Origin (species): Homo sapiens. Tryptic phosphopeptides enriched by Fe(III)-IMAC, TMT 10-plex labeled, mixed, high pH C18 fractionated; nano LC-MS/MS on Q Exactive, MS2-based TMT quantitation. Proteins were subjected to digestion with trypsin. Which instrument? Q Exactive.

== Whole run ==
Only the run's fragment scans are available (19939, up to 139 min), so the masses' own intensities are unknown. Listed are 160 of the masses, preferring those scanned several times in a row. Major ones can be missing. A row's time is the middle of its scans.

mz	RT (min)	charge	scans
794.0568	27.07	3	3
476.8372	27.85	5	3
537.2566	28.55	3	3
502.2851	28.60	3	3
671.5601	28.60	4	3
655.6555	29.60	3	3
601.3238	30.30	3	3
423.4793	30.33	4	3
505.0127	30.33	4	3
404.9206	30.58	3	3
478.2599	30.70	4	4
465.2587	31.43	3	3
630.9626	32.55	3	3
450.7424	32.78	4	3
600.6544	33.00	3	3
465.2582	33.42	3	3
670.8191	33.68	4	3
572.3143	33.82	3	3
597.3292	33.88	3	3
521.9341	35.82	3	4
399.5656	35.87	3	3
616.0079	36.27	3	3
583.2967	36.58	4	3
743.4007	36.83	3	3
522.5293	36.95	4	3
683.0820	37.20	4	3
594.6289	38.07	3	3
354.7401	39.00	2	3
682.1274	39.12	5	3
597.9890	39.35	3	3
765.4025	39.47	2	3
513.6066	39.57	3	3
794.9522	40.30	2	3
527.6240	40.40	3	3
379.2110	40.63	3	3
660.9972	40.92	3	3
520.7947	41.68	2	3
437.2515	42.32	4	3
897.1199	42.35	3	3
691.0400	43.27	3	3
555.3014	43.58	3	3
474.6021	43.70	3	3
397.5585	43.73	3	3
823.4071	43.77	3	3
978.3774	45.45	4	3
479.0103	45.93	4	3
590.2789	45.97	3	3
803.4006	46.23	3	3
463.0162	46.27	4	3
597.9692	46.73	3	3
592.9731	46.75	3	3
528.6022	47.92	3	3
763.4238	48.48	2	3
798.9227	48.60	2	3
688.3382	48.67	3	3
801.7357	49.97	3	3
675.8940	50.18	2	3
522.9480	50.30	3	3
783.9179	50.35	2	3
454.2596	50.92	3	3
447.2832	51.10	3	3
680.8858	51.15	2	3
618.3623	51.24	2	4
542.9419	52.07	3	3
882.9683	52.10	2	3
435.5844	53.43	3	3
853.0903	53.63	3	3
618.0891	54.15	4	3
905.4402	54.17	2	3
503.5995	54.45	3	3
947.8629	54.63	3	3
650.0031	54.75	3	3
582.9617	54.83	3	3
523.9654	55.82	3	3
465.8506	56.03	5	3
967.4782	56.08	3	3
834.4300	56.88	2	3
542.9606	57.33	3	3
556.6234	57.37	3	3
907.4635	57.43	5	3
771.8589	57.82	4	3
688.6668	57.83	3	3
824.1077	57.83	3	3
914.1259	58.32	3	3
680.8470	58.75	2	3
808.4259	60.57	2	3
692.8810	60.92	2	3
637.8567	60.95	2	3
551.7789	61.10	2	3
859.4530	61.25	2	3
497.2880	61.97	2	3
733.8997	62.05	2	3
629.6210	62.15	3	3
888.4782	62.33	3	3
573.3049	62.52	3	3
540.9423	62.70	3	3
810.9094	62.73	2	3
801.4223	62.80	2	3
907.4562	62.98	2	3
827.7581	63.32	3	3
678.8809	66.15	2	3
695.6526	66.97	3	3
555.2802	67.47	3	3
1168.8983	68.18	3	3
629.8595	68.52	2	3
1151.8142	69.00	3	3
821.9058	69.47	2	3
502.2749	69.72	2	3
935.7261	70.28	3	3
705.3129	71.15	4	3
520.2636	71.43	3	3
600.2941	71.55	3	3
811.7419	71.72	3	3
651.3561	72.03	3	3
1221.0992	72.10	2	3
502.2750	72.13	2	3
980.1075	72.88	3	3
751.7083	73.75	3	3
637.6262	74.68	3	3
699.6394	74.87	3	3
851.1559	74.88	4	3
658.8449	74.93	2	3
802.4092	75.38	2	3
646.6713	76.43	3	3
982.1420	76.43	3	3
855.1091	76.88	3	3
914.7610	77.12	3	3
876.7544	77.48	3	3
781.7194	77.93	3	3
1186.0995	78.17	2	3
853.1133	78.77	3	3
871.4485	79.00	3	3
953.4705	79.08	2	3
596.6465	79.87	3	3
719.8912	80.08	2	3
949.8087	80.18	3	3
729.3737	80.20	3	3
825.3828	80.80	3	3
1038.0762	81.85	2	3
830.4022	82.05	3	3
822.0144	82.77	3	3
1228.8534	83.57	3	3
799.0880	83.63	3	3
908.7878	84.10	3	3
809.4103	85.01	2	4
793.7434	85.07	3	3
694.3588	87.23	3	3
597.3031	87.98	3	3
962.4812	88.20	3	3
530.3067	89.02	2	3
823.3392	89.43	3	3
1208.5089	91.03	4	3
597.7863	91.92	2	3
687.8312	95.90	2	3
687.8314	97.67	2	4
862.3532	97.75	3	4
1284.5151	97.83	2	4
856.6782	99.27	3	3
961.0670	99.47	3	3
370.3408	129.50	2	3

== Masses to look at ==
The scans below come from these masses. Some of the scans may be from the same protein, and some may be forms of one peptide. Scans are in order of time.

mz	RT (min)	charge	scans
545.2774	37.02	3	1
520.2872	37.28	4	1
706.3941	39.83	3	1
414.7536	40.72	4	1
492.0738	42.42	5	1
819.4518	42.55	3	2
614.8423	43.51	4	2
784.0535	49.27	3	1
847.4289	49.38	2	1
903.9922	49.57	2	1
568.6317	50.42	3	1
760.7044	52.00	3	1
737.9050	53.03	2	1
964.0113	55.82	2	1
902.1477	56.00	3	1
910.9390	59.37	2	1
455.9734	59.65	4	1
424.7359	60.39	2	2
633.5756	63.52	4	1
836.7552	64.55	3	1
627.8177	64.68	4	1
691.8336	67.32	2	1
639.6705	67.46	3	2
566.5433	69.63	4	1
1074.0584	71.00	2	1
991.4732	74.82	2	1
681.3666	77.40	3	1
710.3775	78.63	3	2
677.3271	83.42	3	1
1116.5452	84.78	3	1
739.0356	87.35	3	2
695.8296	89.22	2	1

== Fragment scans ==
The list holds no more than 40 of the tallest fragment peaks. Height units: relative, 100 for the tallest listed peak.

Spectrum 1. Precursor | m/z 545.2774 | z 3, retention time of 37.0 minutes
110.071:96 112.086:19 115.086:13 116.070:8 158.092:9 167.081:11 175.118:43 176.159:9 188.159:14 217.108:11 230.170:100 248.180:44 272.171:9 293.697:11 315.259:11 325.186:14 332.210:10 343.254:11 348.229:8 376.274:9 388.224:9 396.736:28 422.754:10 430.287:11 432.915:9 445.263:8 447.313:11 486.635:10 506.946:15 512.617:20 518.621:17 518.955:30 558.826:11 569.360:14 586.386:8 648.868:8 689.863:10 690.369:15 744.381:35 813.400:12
Peak annotations: 230.17 -> whole tag | 110.07 -> H immonium | 175.12 -> y1+ | 744.38 -> y6+ | 396.74 -> b5-H3PO4++ | 512.62 -> parent-H3PO4+++ | 112.09 -> R-NH3 immonium | 325.19 -> int(PVQ) | 569.36 -> b3-NH3+ | 813.40 -> y7-H3PO4+ | 315.26 -> a1+ | 430.29 -> b2+ | 558.83 -> b8-H3PO4++ | 293.70 -> b3++ | 343.25 -> b1+ | 158.09 -> y1-NH3+ | 445.26 -> b6-H3PO4++ | 586.39 -> b3+
Peptide matches:
1. [+229.1629]-ISRHS[+79.9663]PVQMNR, 99%

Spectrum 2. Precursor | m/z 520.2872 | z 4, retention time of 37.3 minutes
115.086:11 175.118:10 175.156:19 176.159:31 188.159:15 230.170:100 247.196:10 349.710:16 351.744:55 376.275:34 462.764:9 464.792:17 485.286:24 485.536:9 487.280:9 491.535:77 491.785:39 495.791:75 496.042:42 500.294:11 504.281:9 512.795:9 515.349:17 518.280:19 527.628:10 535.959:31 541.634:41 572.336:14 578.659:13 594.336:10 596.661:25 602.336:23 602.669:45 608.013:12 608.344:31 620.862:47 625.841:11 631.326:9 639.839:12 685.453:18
Peak annotations: 230.17 -> whole tag | 495.79 -> parent-H3PO4++++ | 351.74 -> y4++ | 620.86 -> y9++ | 496.04 -> parent-H3PO4++++ isotope | 376.28 -> y1+ | 685.45 -> y4-NH3+ | 515.35 -> y2-NH3+ | 464.79 -> y6++ | 572.34 -> y8++ | 639.84 -> b9-H3PO4++ | 462.76 -> b6-H3PO4++
Peptide matches:
1. [+229.1629]-S[+79.9663]RERPSQPEGLRK[+229.1629], 85%
2. [+229.1629]-SRERPS[+79.9663]QPEGLRK[+229.1629], 10%
Positional isomers that this scan does not fully resolve.

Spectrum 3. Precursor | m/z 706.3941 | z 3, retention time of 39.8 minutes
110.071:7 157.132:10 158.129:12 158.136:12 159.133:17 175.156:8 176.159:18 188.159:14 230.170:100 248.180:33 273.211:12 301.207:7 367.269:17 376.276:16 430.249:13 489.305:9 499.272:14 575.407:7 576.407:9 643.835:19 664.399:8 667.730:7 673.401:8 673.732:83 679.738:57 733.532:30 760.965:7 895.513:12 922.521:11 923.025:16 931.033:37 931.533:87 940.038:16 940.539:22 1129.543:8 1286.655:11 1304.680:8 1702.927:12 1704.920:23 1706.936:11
Peak annotations: 230.17 -> whole tag | 673.73 -> parent-H3PO4+++ | 733.53 -> y2+ | 643.84 -> b8-H3PO4++ | 367.27 -> y2++ | 376.28 -> y1+ | 499.27 -> b3-H3PO4+ | 430.25 -> b2+ | 273.21 -> a1+ | 1286.66 -> b8-H3PO4+ | 489.31 -> y4++ | 301.21 -> b1+ | 760.97 -> y7++
Peptide matches:
1. [+229.1629]-AES[+79.9663]GK[+229.1629]EEDK[+229.1629]K[+229.1629], 99%

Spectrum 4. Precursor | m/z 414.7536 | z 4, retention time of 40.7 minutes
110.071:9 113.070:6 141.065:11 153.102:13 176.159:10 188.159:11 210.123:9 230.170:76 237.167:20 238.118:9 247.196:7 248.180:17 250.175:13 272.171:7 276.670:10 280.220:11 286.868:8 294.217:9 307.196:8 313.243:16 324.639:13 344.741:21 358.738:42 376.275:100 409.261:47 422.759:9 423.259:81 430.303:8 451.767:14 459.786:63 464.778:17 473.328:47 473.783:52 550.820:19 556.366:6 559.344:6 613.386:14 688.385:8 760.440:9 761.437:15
Peak annotations: 376.28 -> y1+ | 423.26 -> b3++ | 230.17 -> whole tag | 473.78 -> b4++ | 473.33 -> y2+ | 358.74 -> b2++ | 237.17 -> y2++ | 550.82 -> b6++ | 464.78 -> b4-H2O++ | 613.39 -> y4+ | 141.07 -> int(GT[-18.0106]) | 294.22 -> b1++ | 238.12 -> int(PGT[-18.0106]) | 307.20 -> y4++ | 556.37 -> y3+ | 113.07 -> int(GT[-18.0106]-CO)
Peptide matches:
1. [+229.1629]-K[+229.1629]EETPGT[-18.0106]PK[+229.1629], 90%

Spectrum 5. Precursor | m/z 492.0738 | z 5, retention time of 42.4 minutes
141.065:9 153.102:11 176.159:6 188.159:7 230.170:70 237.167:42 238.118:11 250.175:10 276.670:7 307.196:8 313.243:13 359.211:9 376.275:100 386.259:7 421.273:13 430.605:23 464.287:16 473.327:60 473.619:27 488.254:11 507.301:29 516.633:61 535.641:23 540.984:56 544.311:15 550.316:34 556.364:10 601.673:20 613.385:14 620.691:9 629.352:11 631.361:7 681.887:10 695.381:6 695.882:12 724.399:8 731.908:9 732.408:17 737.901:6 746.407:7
Relative to scan 4, the neutral mass is about 800.35 Da heavier. Recurring here: that scan's y1+, y2+ and y2++.
Peak annotations: 376.28 -> y1+ | 230.17 -> whole tag | 516.63 -> b7+++ | 473.33 -> y2+ | 237.17 -> y2++ | 550.32 -> b8+++ | 473.62 -> b6+++ | 430.61 -> b5+++ | 601.67 -> b10+++ | 613.39 -> y4-H3PO4+ | 488.25 -> b2+ | 556.36 -> y3-H3PO4+ | 359.21 -> b1+ | 307.20 -> y4-H3PO4++
Peptide matches:
1. [+229.1629]-EESK[+229.1629]K[+229.1629]EETPGT[+79.9663]PK[+229.1629], 98%

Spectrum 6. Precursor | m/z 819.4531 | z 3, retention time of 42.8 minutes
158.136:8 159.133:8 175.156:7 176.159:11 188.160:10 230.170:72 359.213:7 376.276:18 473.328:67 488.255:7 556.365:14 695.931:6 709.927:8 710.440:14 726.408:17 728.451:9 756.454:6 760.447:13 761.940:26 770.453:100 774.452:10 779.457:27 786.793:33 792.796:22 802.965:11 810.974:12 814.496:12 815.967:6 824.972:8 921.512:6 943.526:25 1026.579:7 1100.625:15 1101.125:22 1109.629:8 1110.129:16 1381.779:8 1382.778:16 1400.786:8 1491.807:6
Same neutral mass as scan 5, in a different charge state and at about the same time. Shared peaks include scan 5's b1+, b2+, y1+ and y2+.
Peak annotations: 230.17 -> whole tag | 473.33 -> y2+ | 786.79 -> parent-H3PO4+++ | 943.53 -> b11-H3PO4++ | 376.28 -> y1+ | 556.37 -> y3-H3PO4+ | 710.44 -> y5-H3PO4+ | 774.45 -> b7++ | 824.97 -> b8++ | 709.93 -> b6++ | 488.26 -> b2+ | 359.21 -> b1+ | 815.97 -> b8-H2O++
Peptide matches:
1. [+229.1629]-EESK[+229.1629]K[+229.1629]EETPGT[+79.9663]PK[+229.1629], 75%
2. [+229.1629]-EESK[+229.1629]K[+229.1629]EET[+79.9663]PGTPK[+229.1629], 20%
Positional isomers that this scan does not fully resolve.

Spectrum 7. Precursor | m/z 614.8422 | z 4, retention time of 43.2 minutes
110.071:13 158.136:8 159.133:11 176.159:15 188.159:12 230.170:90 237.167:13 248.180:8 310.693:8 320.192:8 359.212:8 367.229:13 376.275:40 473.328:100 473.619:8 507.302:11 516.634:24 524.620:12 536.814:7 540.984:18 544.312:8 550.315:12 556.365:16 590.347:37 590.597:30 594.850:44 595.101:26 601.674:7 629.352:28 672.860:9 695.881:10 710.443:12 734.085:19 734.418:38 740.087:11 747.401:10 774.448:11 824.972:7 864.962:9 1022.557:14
Same neutral mass as scan 5, at another charge. Recurring here: scan 5's b1+, b6+++, b7+++, b8+++, b10+++, y1+, y2+ and y2++.
Peak annotations: 473.33 -> y2+ | 230.17 -> whole tag | 376.28 -> y1+ | 590.35 -> parent-H3PO4++++ | 590.60 -> parent-H3PO4++++ isotope | 516.63 -> b7+++ | 556.37 -> y3-H3PO4+ | 237.17 -> y2++ | 710.44 -> y5-H3PO4+ | 550.32 -> b8+++ | 774.45 -> b7++ | 359.21 -> b1+ | 473.62 -> b6+++ | 824.97 -> b8++ | 601.67 -> b10+++
Peptide matches:
1. [+229.1629]-EESK[+229.1629]K[+229.1629]EETPGT[+79.9663]PK[+229.1629], 98%

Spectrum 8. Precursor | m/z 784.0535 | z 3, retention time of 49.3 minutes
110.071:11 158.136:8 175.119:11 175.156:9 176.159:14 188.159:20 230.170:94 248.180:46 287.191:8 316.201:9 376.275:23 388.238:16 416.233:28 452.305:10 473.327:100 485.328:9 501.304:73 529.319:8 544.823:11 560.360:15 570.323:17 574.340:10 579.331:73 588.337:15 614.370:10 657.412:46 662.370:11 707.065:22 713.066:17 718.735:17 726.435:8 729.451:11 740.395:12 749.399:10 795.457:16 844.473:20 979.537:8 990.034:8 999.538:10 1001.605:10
Peak annotations: 473.33 -> y2+ | 230.17 -> whole tag | 579.33 -> b7-H3PO4++ | 501.30 -> b5++ | 657.41 -> y4+ | 416.23 -> b2+ | 376.28 -> y1+ | 388.24 -> a2+ | 560.36 -> y3+ | 544.82 -> b6++ | 1001.61 -> b5+ | 529.32 -> b3+ | 287.19 -> b1+ | 726.44 -> y5-H3PO4+
Peptide matches:
1. [+229.1629]-GEIK[+229.1629]DSS[+79.9663]PSSS[+79.9663]PSPK[+229.1629], 70%
2. [+229.1629]-GEIK[+229.1629]DSS[+79.9663]PSS[+79.9663]SPSPK[+229.1629], 10%
3. [+229.1629]-GEIK[+229.1629]DSSPSS[+79.9663]S[+79.9663]PSPK[+229.1629], 5%
4. [+229.1629]-GEIK[+229.1629]DSSPS[+79.9663]SS[+79.9663]PSPK[+229.1629], 5%
Positional isomers that this scan does not fully resolve.

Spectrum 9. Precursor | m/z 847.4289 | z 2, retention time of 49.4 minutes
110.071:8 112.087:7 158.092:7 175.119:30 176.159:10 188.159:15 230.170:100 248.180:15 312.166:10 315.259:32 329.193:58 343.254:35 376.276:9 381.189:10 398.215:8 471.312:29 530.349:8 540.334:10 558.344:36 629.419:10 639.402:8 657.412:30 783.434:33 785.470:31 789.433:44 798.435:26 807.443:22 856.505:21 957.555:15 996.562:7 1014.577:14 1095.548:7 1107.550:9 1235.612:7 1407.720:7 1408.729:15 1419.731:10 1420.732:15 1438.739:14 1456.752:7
Peak annotations: 230.17 -> whole tag | 329.19 -> y3+ | 558.34 -> b3+ | 343.25 -> b1+ | 315.26 -> a1+ | 785.47 -> b5+ | 657.41 -> b4+ | 175.12 -> y1+ | 471.31 -> b2+ | 798.44 -> parent-H3PO4++ | 856.51 -> b6+ | 957.56 -> b7+ | 1014.58 -> b8+ | 629.42 -> a4+ | 540.33 -> b3-H2O+ | 312.17 -> y3-NH3+ | 530.35 -> a3+ | 398.22 -> y4-H3PO4+ | 639.40 -> b4-H2O+ | 112.09 -> R-NH3 immonium | 996.56 -> b8-H2O+ | 158.09 -> y1-NH3+
Peptide matches:
1. [+229.1629]-LQSVQATGPSS[+79.9663]PGR, 95%

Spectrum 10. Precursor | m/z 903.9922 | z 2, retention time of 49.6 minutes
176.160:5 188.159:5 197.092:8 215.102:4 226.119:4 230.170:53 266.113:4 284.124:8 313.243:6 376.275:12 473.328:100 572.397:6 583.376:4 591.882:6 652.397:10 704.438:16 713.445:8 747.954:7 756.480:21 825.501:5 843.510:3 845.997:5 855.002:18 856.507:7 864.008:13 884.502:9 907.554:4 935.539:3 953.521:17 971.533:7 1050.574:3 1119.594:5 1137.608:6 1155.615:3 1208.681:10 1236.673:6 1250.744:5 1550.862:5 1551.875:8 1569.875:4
Peak annotations: 473.33 -> y2+ | 230.17 -> whole tag | 756.48 -> y5+ | 855.00 -> parent-H3PO4++ | 953.52 -> b7-H3PO4+ | 704.44 -> y9-H3PO4++ | 376.28 -> y1+ | 884.50 -> b6+ | 197.09 -> b2-H2O+ | 284.12 -> b3-H2O+ | 856.51 -> a6+ | 747.95 -> y10-H3PO4++ | 1137.61 -> b9-H3PO4+ | 591.88 -> y7-H3PO4++ | 1236.67 -> b10-H3PO4+ | 572.40 -> y3+ | 825.50 -> y6-H3PO4+ | 226.12 -> int(PQ) | 215.10 -> b2+ | 583.38 -> int(PQK[+229.1629]) | 1050.57 -> b8-H3PO4+
Peptide matches:
1. [+42.0106]-ATSPQK[+229.1629]S[+79.9663]PSVPK[+229.1629], 95%

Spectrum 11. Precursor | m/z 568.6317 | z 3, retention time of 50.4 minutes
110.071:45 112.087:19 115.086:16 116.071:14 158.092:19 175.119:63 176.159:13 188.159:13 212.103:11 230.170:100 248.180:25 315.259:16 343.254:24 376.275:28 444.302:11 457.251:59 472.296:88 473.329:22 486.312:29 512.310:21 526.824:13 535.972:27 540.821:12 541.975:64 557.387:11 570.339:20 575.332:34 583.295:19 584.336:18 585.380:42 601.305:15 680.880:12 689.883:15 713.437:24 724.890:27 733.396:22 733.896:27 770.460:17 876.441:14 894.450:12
Peak annotations: 230.17 -> whole tag | 472.30 -> b2+ | 175.12 -> y1+ | 457.25 -> y4+ | 585.38 -> b3+ | 575.33 -> b9-H3PO4++ | 535.97 -> parent-H3PO4+++ | 343.25 -> b1+ | 713.44 -> b4+ | 512.31 -> b7++ | 583.30 -> y6-H3PO4+ | 112.09 -> R-NH3 immonium | 158.09 -> y1-NH3+ | 770.46 -> b5+ | 315.26 -> a1+ | 680.88 -> b11-H3PO4++ | 540.82 -> b8++ | 557.39 -> a3+ | 212.10 -> int(PN) | 444.30 -> a2+
Peptide matches:
1. [+229.1629]-LELQGPRGS[+79.9663]PNAR, 99%

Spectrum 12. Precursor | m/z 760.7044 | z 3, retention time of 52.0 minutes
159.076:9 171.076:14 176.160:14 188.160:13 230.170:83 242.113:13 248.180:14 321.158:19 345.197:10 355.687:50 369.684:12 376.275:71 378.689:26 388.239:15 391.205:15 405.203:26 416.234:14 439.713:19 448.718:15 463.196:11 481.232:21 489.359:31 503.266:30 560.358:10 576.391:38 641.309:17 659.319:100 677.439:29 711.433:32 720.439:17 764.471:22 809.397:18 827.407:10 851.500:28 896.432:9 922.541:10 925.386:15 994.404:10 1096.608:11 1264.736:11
Peak annotations: 659.32 -> b5-H3PO4+ | 230.17 -> whole tag | 376.28 -> y1+ | 576.39 -> y3+ | 489.36 -> y2+ | 503.27 -> b3+ | 677.44 -> y4+ | 851.50 -> y6+ | 764.47 -> y5+ | 925.39 -> b7+ | 388.24 -> a2+ | 416.23 -> b2+ | 1096.61 -> y9+ | 345.20 -> b1+ | 922.54 -> y7+ | 994.40 -> b8-H2O+ | 827.41 -> b7-H3PO4+ | 159.08 -> int(AS)
Peptide matches:
1. [+229.1629]-DASSS[+79.9663]PASTASSASSTSLK[+229.1629], 70%
2. [+229.1629]-DASS[+79.9663]SPASTASSASSTSLK[+229.1629], 25%
Positional isomers that this scan does not fully resolve.

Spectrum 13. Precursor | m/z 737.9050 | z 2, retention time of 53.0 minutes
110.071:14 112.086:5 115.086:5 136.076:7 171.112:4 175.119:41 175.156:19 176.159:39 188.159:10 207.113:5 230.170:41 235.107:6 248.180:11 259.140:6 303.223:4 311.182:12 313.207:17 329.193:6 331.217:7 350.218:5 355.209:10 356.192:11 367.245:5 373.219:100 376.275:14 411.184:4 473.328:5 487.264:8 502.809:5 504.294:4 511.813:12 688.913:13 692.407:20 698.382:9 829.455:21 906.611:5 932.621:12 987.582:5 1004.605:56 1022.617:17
Peak annotations: 373.22 -> y3+ | 1004.61 -> b7-H3PO4+ | 175.12 -> y1+ | 230.17 -> whole tag | 692.41 -> int(PLRPLD) | 688.91 -> parent-H3PO4++ | 356.19 -> y3-NH3+ | 355.21 -> y3-H2O+ | 698.38 -> y6+ | 259.14 -> y2-NH3+ | 502.81 -> b7-H3PO4++ | 112.09 -> R-NH3 immonium | 367.25 -> int(PLR) | 411.18 -> b1+
Peptide matches:
1. [+229.1629]-T[+79.9663]PLRPLDPTR, 90%

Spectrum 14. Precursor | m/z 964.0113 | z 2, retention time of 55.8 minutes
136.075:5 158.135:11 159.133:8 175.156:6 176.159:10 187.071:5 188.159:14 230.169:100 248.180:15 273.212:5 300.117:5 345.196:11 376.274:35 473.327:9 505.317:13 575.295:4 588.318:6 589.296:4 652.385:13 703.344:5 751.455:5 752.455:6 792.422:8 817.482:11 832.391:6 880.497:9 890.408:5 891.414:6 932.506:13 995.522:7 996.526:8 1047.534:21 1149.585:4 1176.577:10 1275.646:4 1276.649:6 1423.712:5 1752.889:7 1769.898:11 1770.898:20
Peak annotations: 230.17 -> whole tag | 376.27 -> y1+ | 1047.53 -> b5+ | 652.39 -> y3+ | 505.32 -> y2+ | 932.51 -> b4+ | 345.20 -> b1+ | 817.48 -> b3+ | 1176.58 -> b6+ | 880.50 -> y5+ | 996.53 -> y6+ isotope | 995.52 -> y6+ | 1276.65 -> b7+ isotope | 588.32 -> int(K[+229.1629]DD) | 703.34 -> b8-NH3++ | 751.46 -> y4+ | 1275.65 -> b7+
Peptide matches:
1. [+229.1629]-DK[+229.1629]DDDEVFEK[+229.1629], 90%

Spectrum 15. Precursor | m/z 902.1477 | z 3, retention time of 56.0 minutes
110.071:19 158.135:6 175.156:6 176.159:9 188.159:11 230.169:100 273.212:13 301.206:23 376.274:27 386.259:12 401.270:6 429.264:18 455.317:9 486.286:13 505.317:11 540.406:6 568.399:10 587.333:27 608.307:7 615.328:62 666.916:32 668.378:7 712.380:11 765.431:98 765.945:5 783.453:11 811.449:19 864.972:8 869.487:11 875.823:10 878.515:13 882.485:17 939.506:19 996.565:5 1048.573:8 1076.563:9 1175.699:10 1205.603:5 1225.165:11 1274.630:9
Peak annotations: 230.17 -> whole tag | 765.43 -> y4+ | 615.33 -> b4+ | 666.92 -> y7++ | 376.27 -> y1+ | 587.33 -> a4+ | 301.21 -> b1+ | 110.07 -> H immonium | 811.45 -> b6+ | 939.51 -> b8+ | 429.26 -> b2+ | 882.49 -> b7+ | 273.21 -> a1+ | 878.52 -> y5+ | 486.29 -> b3+ | 505.32 -> y2+ | 712.38 -> b5+ | 783.45 -> a6+ | 869.49 -> parent-H3PO4+++ | 568.40 -> int(PK[+229.1629]I) | 455.32 -> int(PK[+229.1629]) | 1076.56 -> b9+ | 1274.63 -> b11-H3PO4+ | 864.97 -> b13-H3PO4++ | 1048.57 -> a9+ | 668.38 -> y3+ | 401.27 -> a2+ | 765.95 -> y9-H3PO4++ | 996.57 -> y14-H3PO4++ | 1205.60 -> b10+
Peptide matches:
1. [+229.1629]-AQGEPVAGHES[+79.9663]PK[+229.1629]IPYEK[+229.1629], 99%

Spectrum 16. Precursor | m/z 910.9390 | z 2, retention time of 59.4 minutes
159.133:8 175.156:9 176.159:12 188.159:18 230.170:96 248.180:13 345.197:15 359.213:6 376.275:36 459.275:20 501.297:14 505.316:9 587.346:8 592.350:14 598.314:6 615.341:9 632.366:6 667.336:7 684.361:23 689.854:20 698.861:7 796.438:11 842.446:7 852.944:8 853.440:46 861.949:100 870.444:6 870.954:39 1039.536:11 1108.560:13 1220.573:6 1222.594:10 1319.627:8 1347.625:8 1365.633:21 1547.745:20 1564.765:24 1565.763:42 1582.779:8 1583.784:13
Peak annotations: 861.95 -> parent-H3PO4++ | 230.17 -> whole tag | 376.28 -> y1+ | 684.36 -> b4-H3PO4+ | 689.85 -> y10-H3PO4++ | 345.20 -> b1+ | 501.30 -> b2+ | 592.35 -> y3+ | 1108.56 -> y8-H3PO4+ | 1039.54 -> y7+ | 796.44 -> y5+ | 1222.59 -> y9-H3PO4+ | 505.32 -> y2+ | 615.34 -> b3+ | 1347.63 -> b10-H3PO4+ | 587.35 -> a3+ | 870.44 -> b5-H3PO4+ | 598.31 -> b3-NH3+
Peptide matches:
1. [+229.1629]-DRNS[+79.9663]WGGFSEK[+229.1629], 99%

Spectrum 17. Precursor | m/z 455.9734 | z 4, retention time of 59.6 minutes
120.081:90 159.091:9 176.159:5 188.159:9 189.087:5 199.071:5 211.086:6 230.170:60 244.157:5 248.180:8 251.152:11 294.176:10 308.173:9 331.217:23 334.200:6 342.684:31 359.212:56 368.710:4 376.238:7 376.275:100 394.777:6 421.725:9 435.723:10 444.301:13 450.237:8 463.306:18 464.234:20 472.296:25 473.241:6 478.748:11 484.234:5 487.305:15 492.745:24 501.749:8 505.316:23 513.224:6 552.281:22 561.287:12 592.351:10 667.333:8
The same neutral mass as scan 16, in a different charge state and at about the same time. Shared peaks include scan 16's y1+, y2+ and y3+.
Peak annotations: 376.28 -> y1+ | 120.08 -> F immonium | 230.17 -> whole tag | 342.68 -> b4-H3PO4++ | 492.75 -> b7-H3PO4++ | 505.32 -> y2+ | 464.23 -> b6-H3PO4++ | 487.31 -> y2-H2O+ | 251.15 -> b2++ | 592.35 -> y3+ | 435.72 -> b5-H3PO4++ | 159.09 -> W immonium | 308.17 -> b3++ | 513.22 -> b6++ | 244.16 -> y2-H2O++
Peptide matches:
1. [+229.1629]-DRNS[+79.9663]WGGFSEK[+229.1629], 99%

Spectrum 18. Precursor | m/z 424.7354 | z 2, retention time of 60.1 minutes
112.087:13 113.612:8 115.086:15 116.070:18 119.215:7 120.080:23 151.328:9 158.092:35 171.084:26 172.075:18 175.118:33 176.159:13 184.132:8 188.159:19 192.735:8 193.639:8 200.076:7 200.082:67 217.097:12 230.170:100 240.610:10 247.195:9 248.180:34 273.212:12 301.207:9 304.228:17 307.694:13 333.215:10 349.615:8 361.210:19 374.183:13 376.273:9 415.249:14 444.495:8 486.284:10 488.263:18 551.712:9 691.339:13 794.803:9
Peak annotations: no assignments
Peptide matches: no confident match

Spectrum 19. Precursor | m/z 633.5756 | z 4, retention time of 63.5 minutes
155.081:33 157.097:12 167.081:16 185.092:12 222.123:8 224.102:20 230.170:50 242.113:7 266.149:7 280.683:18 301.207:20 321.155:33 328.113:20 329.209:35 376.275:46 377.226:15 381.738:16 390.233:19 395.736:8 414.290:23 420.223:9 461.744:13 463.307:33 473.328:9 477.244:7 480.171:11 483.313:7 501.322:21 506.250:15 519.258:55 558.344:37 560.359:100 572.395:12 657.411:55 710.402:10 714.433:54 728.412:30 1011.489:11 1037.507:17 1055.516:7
Peak annotations: 560.36 -> y3+ | 657.41 -> y4+ | 714.43 -> y5+ | 230.17 -> whole tag | 376.28 -> y1+ | 558.34 -> b4+ | 329.21 -> y4++ | 155.08 -> int(PG) | 463.31 -> y2+ | 728.41 -> b6-H3PO4+ | 414.29 -> b2+ | 501.32 -> b3+ | 301.21 -> b1+ | 224.10 -> int(GPS-H2O) | 328.11 -> int(PDD) | 280.68 -> y3++ | 167.08 -> int(PS-H2O) | 157.10 -> int(VG) | 185.09 -> int(PS) | 473.33 -> a3+ | 242.11 -> int(GPS) | 1055.52 -> b9-H3PO4+ | 483.31 -> b3-H2O+
Peptide matches:
1. [+229.1629]-ALSGTS[+79.9663]PDDVQPGPSVGPPSK[+229.1629], 80%
2. [+229.1629]-ALSGT[+79.9663]SPDDVQPGPSVGPPSK[+229.1629], 20%
Positional isomers that this scan does not fully resolve.

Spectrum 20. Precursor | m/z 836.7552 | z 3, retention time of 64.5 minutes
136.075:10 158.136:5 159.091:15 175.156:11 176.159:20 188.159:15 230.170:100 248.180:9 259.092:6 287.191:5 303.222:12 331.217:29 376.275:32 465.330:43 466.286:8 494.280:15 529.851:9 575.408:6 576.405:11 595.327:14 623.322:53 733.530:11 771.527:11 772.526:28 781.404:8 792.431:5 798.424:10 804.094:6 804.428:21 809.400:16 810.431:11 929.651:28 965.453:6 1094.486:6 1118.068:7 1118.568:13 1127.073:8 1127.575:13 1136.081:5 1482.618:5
Peak annotations: 230.17 -> whole tag | 623.32 -> b3+ | 465.33 -> y4++ | 376.28 -> y1+ | 331.22 -> b1+ | 929.65 -> y4+ | 809.40 -> b4+ | 494.28 -> b2+ | 159.09 -> W immonium | 595.33 -> a3+ | 303.22 -> a1+ | 733.53 -> y2+ | 136.08 -> Y immonium | 529.85 -> y5++ | 781.40 -> a4+ | 466.29 -> a2+ | 965.45 -> b6-H3PO4+ | 804.09 -> parent-H3PO4+++ | 1094.49 -> b7-H3PO4+ | 259.09 -> int(EE)
Peptide matches:
1. [+229.1629]-TYEWSS[+79.9663]EEEEPVK[+229.1629]K[+229.1629], 55%
2. [+229.1629]-TYEWS[+79.9663]SEEEEPVK[+229.1629]K[+229.1629], 40%
Positional isomers that this scan does not fully resolve.

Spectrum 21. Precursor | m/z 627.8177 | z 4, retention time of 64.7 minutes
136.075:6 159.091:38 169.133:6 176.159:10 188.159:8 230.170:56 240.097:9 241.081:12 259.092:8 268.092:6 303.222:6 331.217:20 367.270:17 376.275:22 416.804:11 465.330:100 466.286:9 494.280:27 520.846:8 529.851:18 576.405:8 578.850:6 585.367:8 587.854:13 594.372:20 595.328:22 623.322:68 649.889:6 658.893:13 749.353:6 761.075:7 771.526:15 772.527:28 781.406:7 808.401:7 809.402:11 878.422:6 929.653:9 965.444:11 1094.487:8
Peak annotations: 465.33 -> y4++ | 623.32 -> b3+ | 230.17 -> whole tag | 159.09 -> W immonium | 494.28 -> b2+ | 376.28 -> y1+ | 595.33 -> a3+ | 331.22 -> b1+ | 594.37 -> y6++ | 529.85 -> y5++ | 367.27 -> y2++ | 658.89 -> y7++ | 241.08 -> int(EE-H2O) | 416.80 -> y3++ | 809.40 -> b4+ | 929.65 -> y4+ | 466.29 -> a2+ | 520.85 -> y5-H2O++ | 1094.49 -> b7-H3PO4+ | 585.37 -> y6-H2O++ | 259.09 -> int(EE) | 781.41 -> a4+ | 303.22 -> a1+ | 136.08 -> Y immonium | 649.89 -> y7-H2O++ | 878.42 -> b5-H3PO4+
Peptide matches:
1. [+229.1629]-TYEWS[+79.9663]SEEEEPVK[+229.1629]K[+229.1629], 70%
2. [+229.1629]-TYEWSS[+79.9663]EEEEPVK[+229.1629]K[+229.1629], 30%
Positional isomers that this scan does not fully resolve.

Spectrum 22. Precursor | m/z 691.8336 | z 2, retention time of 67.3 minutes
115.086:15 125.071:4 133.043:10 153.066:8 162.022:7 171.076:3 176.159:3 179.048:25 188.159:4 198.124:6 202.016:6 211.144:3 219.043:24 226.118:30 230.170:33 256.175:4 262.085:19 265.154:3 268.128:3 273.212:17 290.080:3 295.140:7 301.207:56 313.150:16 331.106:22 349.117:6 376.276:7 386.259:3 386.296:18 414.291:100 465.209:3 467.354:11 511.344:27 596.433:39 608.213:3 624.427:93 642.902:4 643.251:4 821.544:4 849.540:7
Peak annotations: 414.29 -> b2+ | 624.43 -> b4+ | 301.21 -> b1+ | 596.43 -> a4+ | 230.17 -> whole tag | 226.12 -> int(PQ) | 511.34 -> b3+ | 179.05 -> y1+ | 262.09 -> y2-H3PO4+ | 386.30 -> a2+ | 273.21 -> a1+ | 313.15 -> int(PQS) | 133.04 -> C(cam) immonium | 295.14 -> int(PQS-H2O) | 849.54 -> b6+ | 198.12 -> int(PQ-CO) | 349.12 -> y3-H3PO4+ | 821.54 -> a6+ | 211.14 -> int(LP)
Peptide matches:
1. [+229.1629]-ALPLPQSST[+79.9663]C[+57.0215], 65%
2. [+229.1629]-ALPLPQSS[+79.9663]TC[+57.0215], 25%
3. [+229.1629]-ALPLPQS[+79.9663]STC[+57.0215], 5%
Positional isomers that this scan does not fully resolve.

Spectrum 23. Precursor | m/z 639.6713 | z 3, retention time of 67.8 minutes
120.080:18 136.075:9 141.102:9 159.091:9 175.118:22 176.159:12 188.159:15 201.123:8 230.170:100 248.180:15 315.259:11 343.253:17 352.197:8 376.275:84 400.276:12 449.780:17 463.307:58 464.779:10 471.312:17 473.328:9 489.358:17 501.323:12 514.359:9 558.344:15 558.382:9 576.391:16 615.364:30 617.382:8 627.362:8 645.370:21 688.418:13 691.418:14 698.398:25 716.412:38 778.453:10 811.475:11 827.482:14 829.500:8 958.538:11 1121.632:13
Peak annotations: 230.17 -> whole tag | 376.28 -> y1+ | 716.41 -> b5+ | 615.36 -> b4+ | 698.40 -> b5-H2O+ | 489.36 -> y2+ | 576.39 -> y3+ | 688.42 -> a5+ | 501.32 -> b3+ | 400.28 -> b2+ | 958.54 -> b7+ | 558.38 -> y3-H2O+ | 473.33 -> a3+ | 829.50 -> b6+
Peptide matches:
1. [+229.1629]-GITNTLEES[+79.9663]SSLK[+229.1629], 50%
2. [+229.1629]-GITNTLEESS[+79.9663]SLK[+229.1629], 45%
Positional isomers that this scan does not fully resolve.

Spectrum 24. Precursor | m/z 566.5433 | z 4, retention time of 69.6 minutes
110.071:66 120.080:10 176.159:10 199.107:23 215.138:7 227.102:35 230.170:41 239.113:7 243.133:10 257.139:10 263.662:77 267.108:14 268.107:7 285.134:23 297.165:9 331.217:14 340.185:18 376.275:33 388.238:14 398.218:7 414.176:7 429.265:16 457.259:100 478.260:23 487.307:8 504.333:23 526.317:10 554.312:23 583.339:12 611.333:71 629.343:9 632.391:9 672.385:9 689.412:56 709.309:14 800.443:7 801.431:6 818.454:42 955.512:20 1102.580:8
Peak annotations: 457.26 -> b3-H3PO4+ | 611.33 -> b5-H3PO4+ | 110.07 -> H immonium | 689.41 -> y4+ | 818.45 -> y5+ | 230.17 -> whole tag | 227.10 -> int(PE) | 376.28 -> y1+ | 554.31 -> b4-H3PO4+ | 504.33 -> y2+ | 285.13 -> int(FH) | 478.26 -> y6++ | 199.11 -> int(PE-CO) | 955.51 -> y6+ | 340.19 -> int(PEL) | 331.22 -> b1+ | 709.31 -> b5+ | 388.24 -> b2+ | 267.11 -> int(HE) | 257.14 -> int(FH-CO) | 120.08 -> F immonium | 243.13 -> int(EL) | 632.39 -> y3+ | 672.39 -> y4-NH3+ | 1102.58 -> y7+ | 487.31 -> y2-NH3+ | 414.18 -> int(FHE) | 215.14 -> int(EL-CO) | 398.22 -> int(LFH) | 239.11 -> int(HE-CO) | 800.44 -> y5-H2O+ | 801.43 -> y5-NH3+
Peptide matches:
1. [+229.1629]-TGS[+79.9663]PGPELLFHEGQQK[+229.1629], 99%

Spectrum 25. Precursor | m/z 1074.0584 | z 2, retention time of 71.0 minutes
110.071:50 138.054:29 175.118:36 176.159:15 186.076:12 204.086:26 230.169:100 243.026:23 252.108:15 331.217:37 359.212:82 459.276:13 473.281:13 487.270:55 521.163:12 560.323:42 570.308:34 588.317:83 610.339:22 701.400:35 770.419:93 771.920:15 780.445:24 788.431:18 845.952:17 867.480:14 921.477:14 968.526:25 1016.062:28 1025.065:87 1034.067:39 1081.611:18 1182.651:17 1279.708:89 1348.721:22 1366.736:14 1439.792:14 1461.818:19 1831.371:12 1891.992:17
Peak annotations: 230.17 -> whole tag | 770.42 -> b5-H3PO4+ | 1279.71 -> y12+ | 1025.07 -> parent-H3PO4++ | 588.32 -> b3+ | 359.21 -> b1+ | 487.27 -> b2+ | 110.07 -> H immonium | 560.32 -> a3+ | 331.22 -> a1+ | 175.12 -> y1+ | 701.40 -> b4+ | 570.31 -> b3-H2O+ | 968.53 -> y9+ | 780.45 -> y7+ | 1348.72 -> y13-H3PO4+ | 610.34 -> y5+ | 1461.82 -> y14-H3PO4+ | 1081.61 -> y10+ | 1182.65 -> y11+ | 845.95 -> b14-H3PO4++ | 252.11 -> int(HN) | 867.48 -> y8+ | 1439.79 -> b12-H3PO4+ | 473.28 -> y4+ | 459.28 -> a2+
Peptide matches:
1. [+229.1629]-EQTLS[+79.9663]PTITSGLHNIAR, 65%
2. [+229.1629]-EQTLSPT[+79.9663]ITSGLHNIAR, 20%
3. [+229.1629]-EQTLSPTIT[+79.9663]SGLHNIAR, 10%
Positional isomers that this scan does not fully resolve.

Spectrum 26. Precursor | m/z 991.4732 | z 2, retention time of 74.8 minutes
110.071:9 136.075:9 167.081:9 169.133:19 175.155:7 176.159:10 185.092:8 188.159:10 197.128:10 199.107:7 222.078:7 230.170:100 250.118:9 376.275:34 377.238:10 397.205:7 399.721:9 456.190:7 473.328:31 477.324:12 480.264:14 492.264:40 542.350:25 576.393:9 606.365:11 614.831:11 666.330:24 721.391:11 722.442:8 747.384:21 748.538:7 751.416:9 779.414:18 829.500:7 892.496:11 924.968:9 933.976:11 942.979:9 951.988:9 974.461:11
Peak annotations: 230.17 -> whole tag | 492.26 -> b2+ | 376.28 -> y1+ | 666.33 -> b4+ | 779.41 -> b5+ | 477.32 -> y2+ | 606.37 -> y3+ | 892.50 -> b6+ | 721.39 -> y4+ | 377.24 -> b1+ | 751.42 -> a5+
Peptide matches:
1. [+229.1629]-FDSSLLS[+79.9663]SDDETK[+229.1629], 50%
2. [+229.1629]-FDSSLLSS[+79.9663]DDETK[+229.1629], 50%
Positional isomers that this scan does not fully resolve.

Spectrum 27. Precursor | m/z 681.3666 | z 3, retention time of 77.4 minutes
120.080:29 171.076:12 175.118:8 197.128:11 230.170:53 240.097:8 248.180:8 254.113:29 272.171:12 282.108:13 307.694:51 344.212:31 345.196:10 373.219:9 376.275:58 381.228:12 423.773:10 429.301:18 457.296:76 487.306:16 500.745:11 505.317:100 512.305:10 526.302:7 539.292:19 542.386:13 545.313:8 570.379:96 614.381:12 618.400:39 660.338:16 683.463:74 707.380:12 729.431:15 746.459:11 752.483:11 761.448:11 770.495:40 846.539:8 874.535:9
Peak annotations: 505.32 -> y2+ | 570.38 -> b3+ | 457.30 -> b2+ | 683.46 -> b4+ | 376.28 -> y1+ | 230.17 -> whole tag | 770.50 -> b5+ | 618.40 -> y3+ | 344.21 -> b1+ | 429.30 -> a2+ | 487.31 -> y2-H2O+ | 729.43 -> y4-NH3+ | 542.39 -> a3+ | 752.48 -> b5-H2O+ | 746.46 -> y4+
Peptide matches:
1. [+229.1629]-NLLLSTS[+79.9663]EEQIEK[+229.1629], 80%
2. [+229.1629]-NLLLST[+79.9663]SEEQIEK[+229.1629], 15%
Positional isomers that this scan does not fully resolve.

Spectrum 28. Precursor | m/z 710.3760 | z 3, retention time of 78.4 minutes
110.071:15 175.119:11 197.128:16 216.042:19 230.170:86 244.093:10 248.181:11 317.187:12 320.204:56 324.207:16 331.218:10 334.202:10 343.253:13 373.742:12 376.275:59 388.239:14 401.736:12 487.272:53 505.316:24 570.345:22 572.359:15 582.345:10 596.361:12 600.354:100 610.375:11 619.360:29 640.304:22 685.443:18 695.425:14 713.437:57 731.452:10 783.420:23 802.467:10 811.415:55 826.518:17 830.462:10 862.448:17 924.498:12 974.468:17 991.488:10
Peak annotations: 600.35 -> b4-H3PO4+ | 230.17 -> whole tag | 376.28 -> y1+ | 713.44 -> b5-H3PO4+ | 811.42 -> b5+ | 487.27 -> b3-H3PO4+ | 619.36 -> y3+ | 505.32 -> y2+ | 783.42 -> a5+ | 862.45 -> y5+ | 974.47 -> y6-NH3+ | 826.52 -> b6-H3PO4+ | 924.50 -> b6+ | 331.22 -> b1+ | 244.09 -> int(EN) | 991.49 -> y6+
Peptide matches:
1. [+229.1629]-TSS[+79.9663]LLILTENENEK[+229.1629], 65%
2. [+229.1629]-TS[+79.9663]SLLILTENENEK[+229.1629], 30%
Positional isomers that this scan does not fully resolve.

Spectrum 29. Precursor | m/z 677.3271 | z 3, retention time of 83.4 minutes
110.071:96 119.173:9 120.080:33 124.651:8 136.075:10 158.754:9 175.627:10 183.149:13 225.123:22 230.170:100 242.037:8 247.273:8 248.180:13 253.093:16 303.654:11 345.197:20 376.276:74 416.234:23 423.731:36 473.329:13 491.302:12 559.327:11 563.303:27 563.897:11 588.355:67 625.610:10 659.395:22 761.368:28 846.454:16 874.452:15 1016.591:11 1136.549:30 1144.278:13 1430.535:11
Peak annotations: 230.17 -> whole tag | 110.07 -> H immonium | 376.28 -> y1+ | 588.36 -> y3+ | 120.08 -> F immonium | 1136.55 -> b8-H3PO4+ | 761.37 -> b5-H3PO4+ | 563.30 -> b3+ | 416.23 -> b2+ | 659.40 -> y4+ | 345.20 -> b1+ | 253.09 -> int(DH) | 874.45 -> b6-H3PO4+ | 491.30 -> y2+
Peptide matches:
1. [+229.1629]-DAFDT[+79.9663]LFDHAPDK[+229.1629], 99%

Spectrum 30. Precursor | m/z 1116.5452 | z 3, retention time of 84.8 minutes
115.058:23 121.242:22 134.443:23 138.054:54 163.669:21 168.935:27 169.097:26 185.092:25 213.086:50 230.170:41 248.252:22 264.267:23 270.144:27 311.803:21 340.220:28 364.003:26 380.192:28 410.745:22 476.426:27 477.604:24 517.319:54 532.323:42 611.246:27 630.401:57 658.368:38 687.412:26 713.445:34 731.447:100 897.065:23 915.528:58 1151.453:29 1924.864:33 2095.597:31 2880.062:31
Peak annotations: no assignments
Peptide matches: no reliable match

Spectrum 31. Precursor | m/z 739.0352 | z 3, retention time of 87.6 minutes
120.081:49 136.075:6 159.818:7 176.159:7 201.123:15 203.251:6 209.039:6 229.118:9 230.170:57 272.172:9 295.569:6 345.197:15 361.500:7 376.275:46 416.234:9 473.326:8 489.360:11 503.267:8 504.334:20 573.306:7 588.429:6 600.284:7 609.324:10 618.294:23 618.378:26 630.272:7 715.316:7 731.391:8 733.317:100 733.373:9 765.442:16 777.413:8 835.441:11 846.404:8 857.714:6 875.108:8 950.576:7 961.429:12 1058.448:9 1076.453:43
Peak annotations: 733.32 -> b5+ | 230.17 -> whole tag | 120.08 -> F immonium | 376.28 -> y1+ | 1076.45 -> b8+ | 618.38 -> y3+ | 618.29 -> b4+ | 504.33 -> y2+ | 765.44 -> y4+ | 345.20 -> b1+ | 201.12 -> int(DL-CO) | 961.43 -> b7+ | 229.12 -> int(DL) | 416.23 -> b2+ | 1058.45 -> b8-H2O+ | 503.27 -> b3+ | 846.40 -> b6+ | 600.28 -> b4-H2O+ | 715.32 -> b5-H2O+
Peptide matches:
1. [+229.1629]-DASDDLDDLNFFNQK[+229.1629], 99%

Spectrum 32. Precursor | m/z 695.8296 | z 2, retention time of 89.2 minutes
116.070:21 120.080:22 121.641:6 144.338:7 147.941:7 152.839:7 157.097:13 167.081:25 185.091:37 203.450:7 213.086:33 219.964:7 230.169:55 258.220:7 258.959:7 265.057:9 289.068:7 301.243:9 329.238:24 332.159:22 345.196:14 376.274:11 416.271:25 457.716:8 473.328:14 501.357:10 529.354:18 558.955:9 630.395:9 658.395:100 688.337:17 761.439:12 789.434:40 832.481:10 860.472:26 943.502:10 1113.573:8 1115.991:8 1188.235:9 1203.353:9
Peak annotations: 658.40 -> b4+ | 230.17 -> whole tag | 789.43 -> b5+ | 185.09 -> y2-H3PO4+ | 860.47 -> b6+ | 416.27 -> b2+ | 329.24 -> b1+ | 120.08 -> F immonium | 332.16 -> y3-H3PO4+ | 116.07 -> y1+ | 529.35 -> b3+ | 761.44 -> a5+ | 832.48 -> a6+ | 501.36 -> a3+ | 943.50 -> b7-H2O+ | 265.06 -> y2-H2O+ | 630.40 -> a4+ | 301.24 -> a1+
Peptide matches:
1. [+229.1629]-VSLEMATFS[+79.9663]P, 98%

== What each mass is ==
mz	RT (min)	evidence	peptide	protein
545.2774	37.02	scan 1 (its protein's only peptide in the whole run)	[+229.1629]-ISRHS[+79.9663]PVQMNR	FCHO2 (rests on one peptide)
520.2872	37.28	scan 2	[+229.1629]-S[+79.9663]RERPSQPEGLRK[+229.1629] (site uncertain)	EIF4G1
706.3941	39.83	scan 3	[+229.1629]-AES[+79.9663]GK[+229.1629]EEDK[+229.1629]K[+229.1629]	SEC62
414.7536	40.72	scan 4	[+229.1629]-K[+229.1629]EETPGT[-18.0106]PK[+229.1629]	SEC62
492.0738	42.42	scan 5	[+229.1629]-EESK[+229.1629]K[+229.1629]EETPGT[+79.9663]PK[+229.1629]	SEC62
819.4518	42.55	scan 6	[+229.1629]-EESK[+229.1629]K[+229.1629]EETPGT[+79.9663]PK[+229.1629] (site uncertain)	SEC62
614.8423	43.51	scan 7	[+229.1629]-EESK[+229.1629]K[+229.1629]EETPGT[+79.9663]PK[+229.1629]	SEC62
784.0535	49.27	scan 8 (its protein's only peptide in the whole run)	[+229.1629]-GEIK[+229.1629]DSS[+79.9663]PSSS[+79.9663]PSPK[+229.1629] (site uncertain)	RAB11FIP1 (rests on one peptide)
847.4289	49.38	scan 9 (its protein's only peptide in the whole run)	[+229.1629]-LQSVQATGPSS[+79.9663]PGR	MCC (rests on one peptide)
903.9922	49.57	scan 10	[+42.0106]-ATSPQK[+229.1629]S[+79.9663]PSVPK[+229.1629]	PARVA
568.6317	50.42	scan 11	[+229.1629]-LELQGPRGS[+79.9663]PNAR	NCL
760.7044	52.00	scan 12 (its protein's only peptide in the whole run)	[+229.1629]-DASSS[+79.9663]PASTASSASSTSLK[+229.1629] (site uncertain)	TLE1 (rests on one peptide)
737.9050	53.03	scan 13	[+229.1629]-T[+79.9663]PLRPLDPTR	EIF4G1
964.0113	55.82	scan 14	[+229.1629]-DK[+229.1629]DDDEVFEK[+229.1629]	EIF4G1
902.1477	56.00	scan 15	[+229.1629]-AQGEPVAGHES[+79.9663]PK[+229.1629]IPYEK[+229.1629]	SEC31A
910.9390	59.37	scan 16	[+229.1629]-DRNS[+79.9663]WGGFSEK[+229.1629]	ATL1
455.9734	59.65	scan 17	[+229.1629]-DRNS[+79.9663]WGGFSEK[+229.1629]	ATL1
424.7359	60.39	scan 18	unknown	-
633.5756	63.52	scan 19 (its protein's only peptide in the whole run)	[+229.1629]-ALSGTS[+79.9663]PDDVQPGPSVGPPSK[+229.1629] (site uncertain)	NOSIP (rests on one peptide)
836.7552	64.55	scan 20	[+229.1629]-TYEWSS[+79.9663]EEEEPVK[+229.1629]K[+229.1629] (site uncertain)	ATL1
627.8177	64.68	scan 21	[+229.1629]-TYEWS[+79.9663]SEEEEPVK[+229.1629]K[+229.1629] (site uncertain)	ATL1
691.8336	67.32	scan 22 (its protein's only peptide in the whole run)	[+229.1629]-ALPLPQSST[+79.9663]C[+57.0215] (site uncertain)	IGF1R (rests on one peptide)
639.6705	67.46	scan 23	[+229.1629]-GITNTLEES[+79.9663]SSLK[+229.1629] (site uncertain)	ERCC5
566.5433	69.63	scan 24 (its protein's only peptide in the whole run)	[+229.1629]-TGS[+79.9663]PGPELLFHEGQQK[+229.1629]	ZMYM3 (rests on one peptide)
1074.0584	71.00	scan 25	[+229.1629]-EQTLS[+79.9663]PTITSGLHNIAR (site uncertain)	SEC31A
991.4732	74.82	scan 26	[+229.1629]-FDSSLLS[+79.9663]SDDETK[+229.1629] (site uncertain)	ERCC5
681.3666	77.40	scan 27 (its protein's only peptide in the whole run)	[+229.1629]-NLLLSTS[+79.9663]EEQIEK[+229.1629] (site uncertain)	IFNAR1 (rests on one peptide)
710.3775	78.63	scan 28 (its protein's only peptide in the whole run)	[+229.1629]-TSS[+79.9663]LLILTENENEK[+229.1629] (site uncertain)	CDC42BPB (rests on one peptide)
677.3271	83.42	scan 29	[+229.1629]-DAFDT[+79.9663]LFDHAPDK[+229.1629]	PARVA (or a close relative)
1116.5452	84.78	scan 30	unknown	-
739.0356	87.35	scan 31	[+229.1629]-DASDDLDDLNFFNQK[+229.1629]	EIF2S2
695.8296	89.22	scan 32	[+229.1629]-VSLEMATFS[+79.9663]P	ZSWIM8

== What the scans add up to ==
- Scans 2, 13 and 14: 3 peptides of Eukaryotic translation initiation factor 4 gamma 1 (EIF4G1, Q04637). These scans cover residues 647-656, 854-863 and 1194-1206 of its 1599 residues.
- Scans 3, 4, 5, 6 and 7: 3 peptides of Translocation protein SEC62 (SEC62, Q99442). These scans cover residues 115-124 and 148-160 of its 399 residues.
- Scans 10 and 29: 2 peptides of Alpha-parvin (PARVA, Q9NVD7). These scans cover residues 2-13 and 248-260 of its 372 residues. 1 of the peptides could also come from a close relative.
- Scans 15 and 25: 2 peptides of Protein transport protein Sec31A (SEC31A, O94979). These scans cover residues 789-806 and 1159-1175 of its 1220 residues.
- Scans 16, 17, 20 and 21: 2 peptides of Atlastin-1 (ATL1, Q8WXF7). These scans cover residues 7-31 of its 558 residues.
- Scans 23 and 26: 2 peptides of DNA excision repair protein ERCC-5 (ERCC5, P28715). These scans cover residues 556-568 and 1059-1071 of its 1186 residues.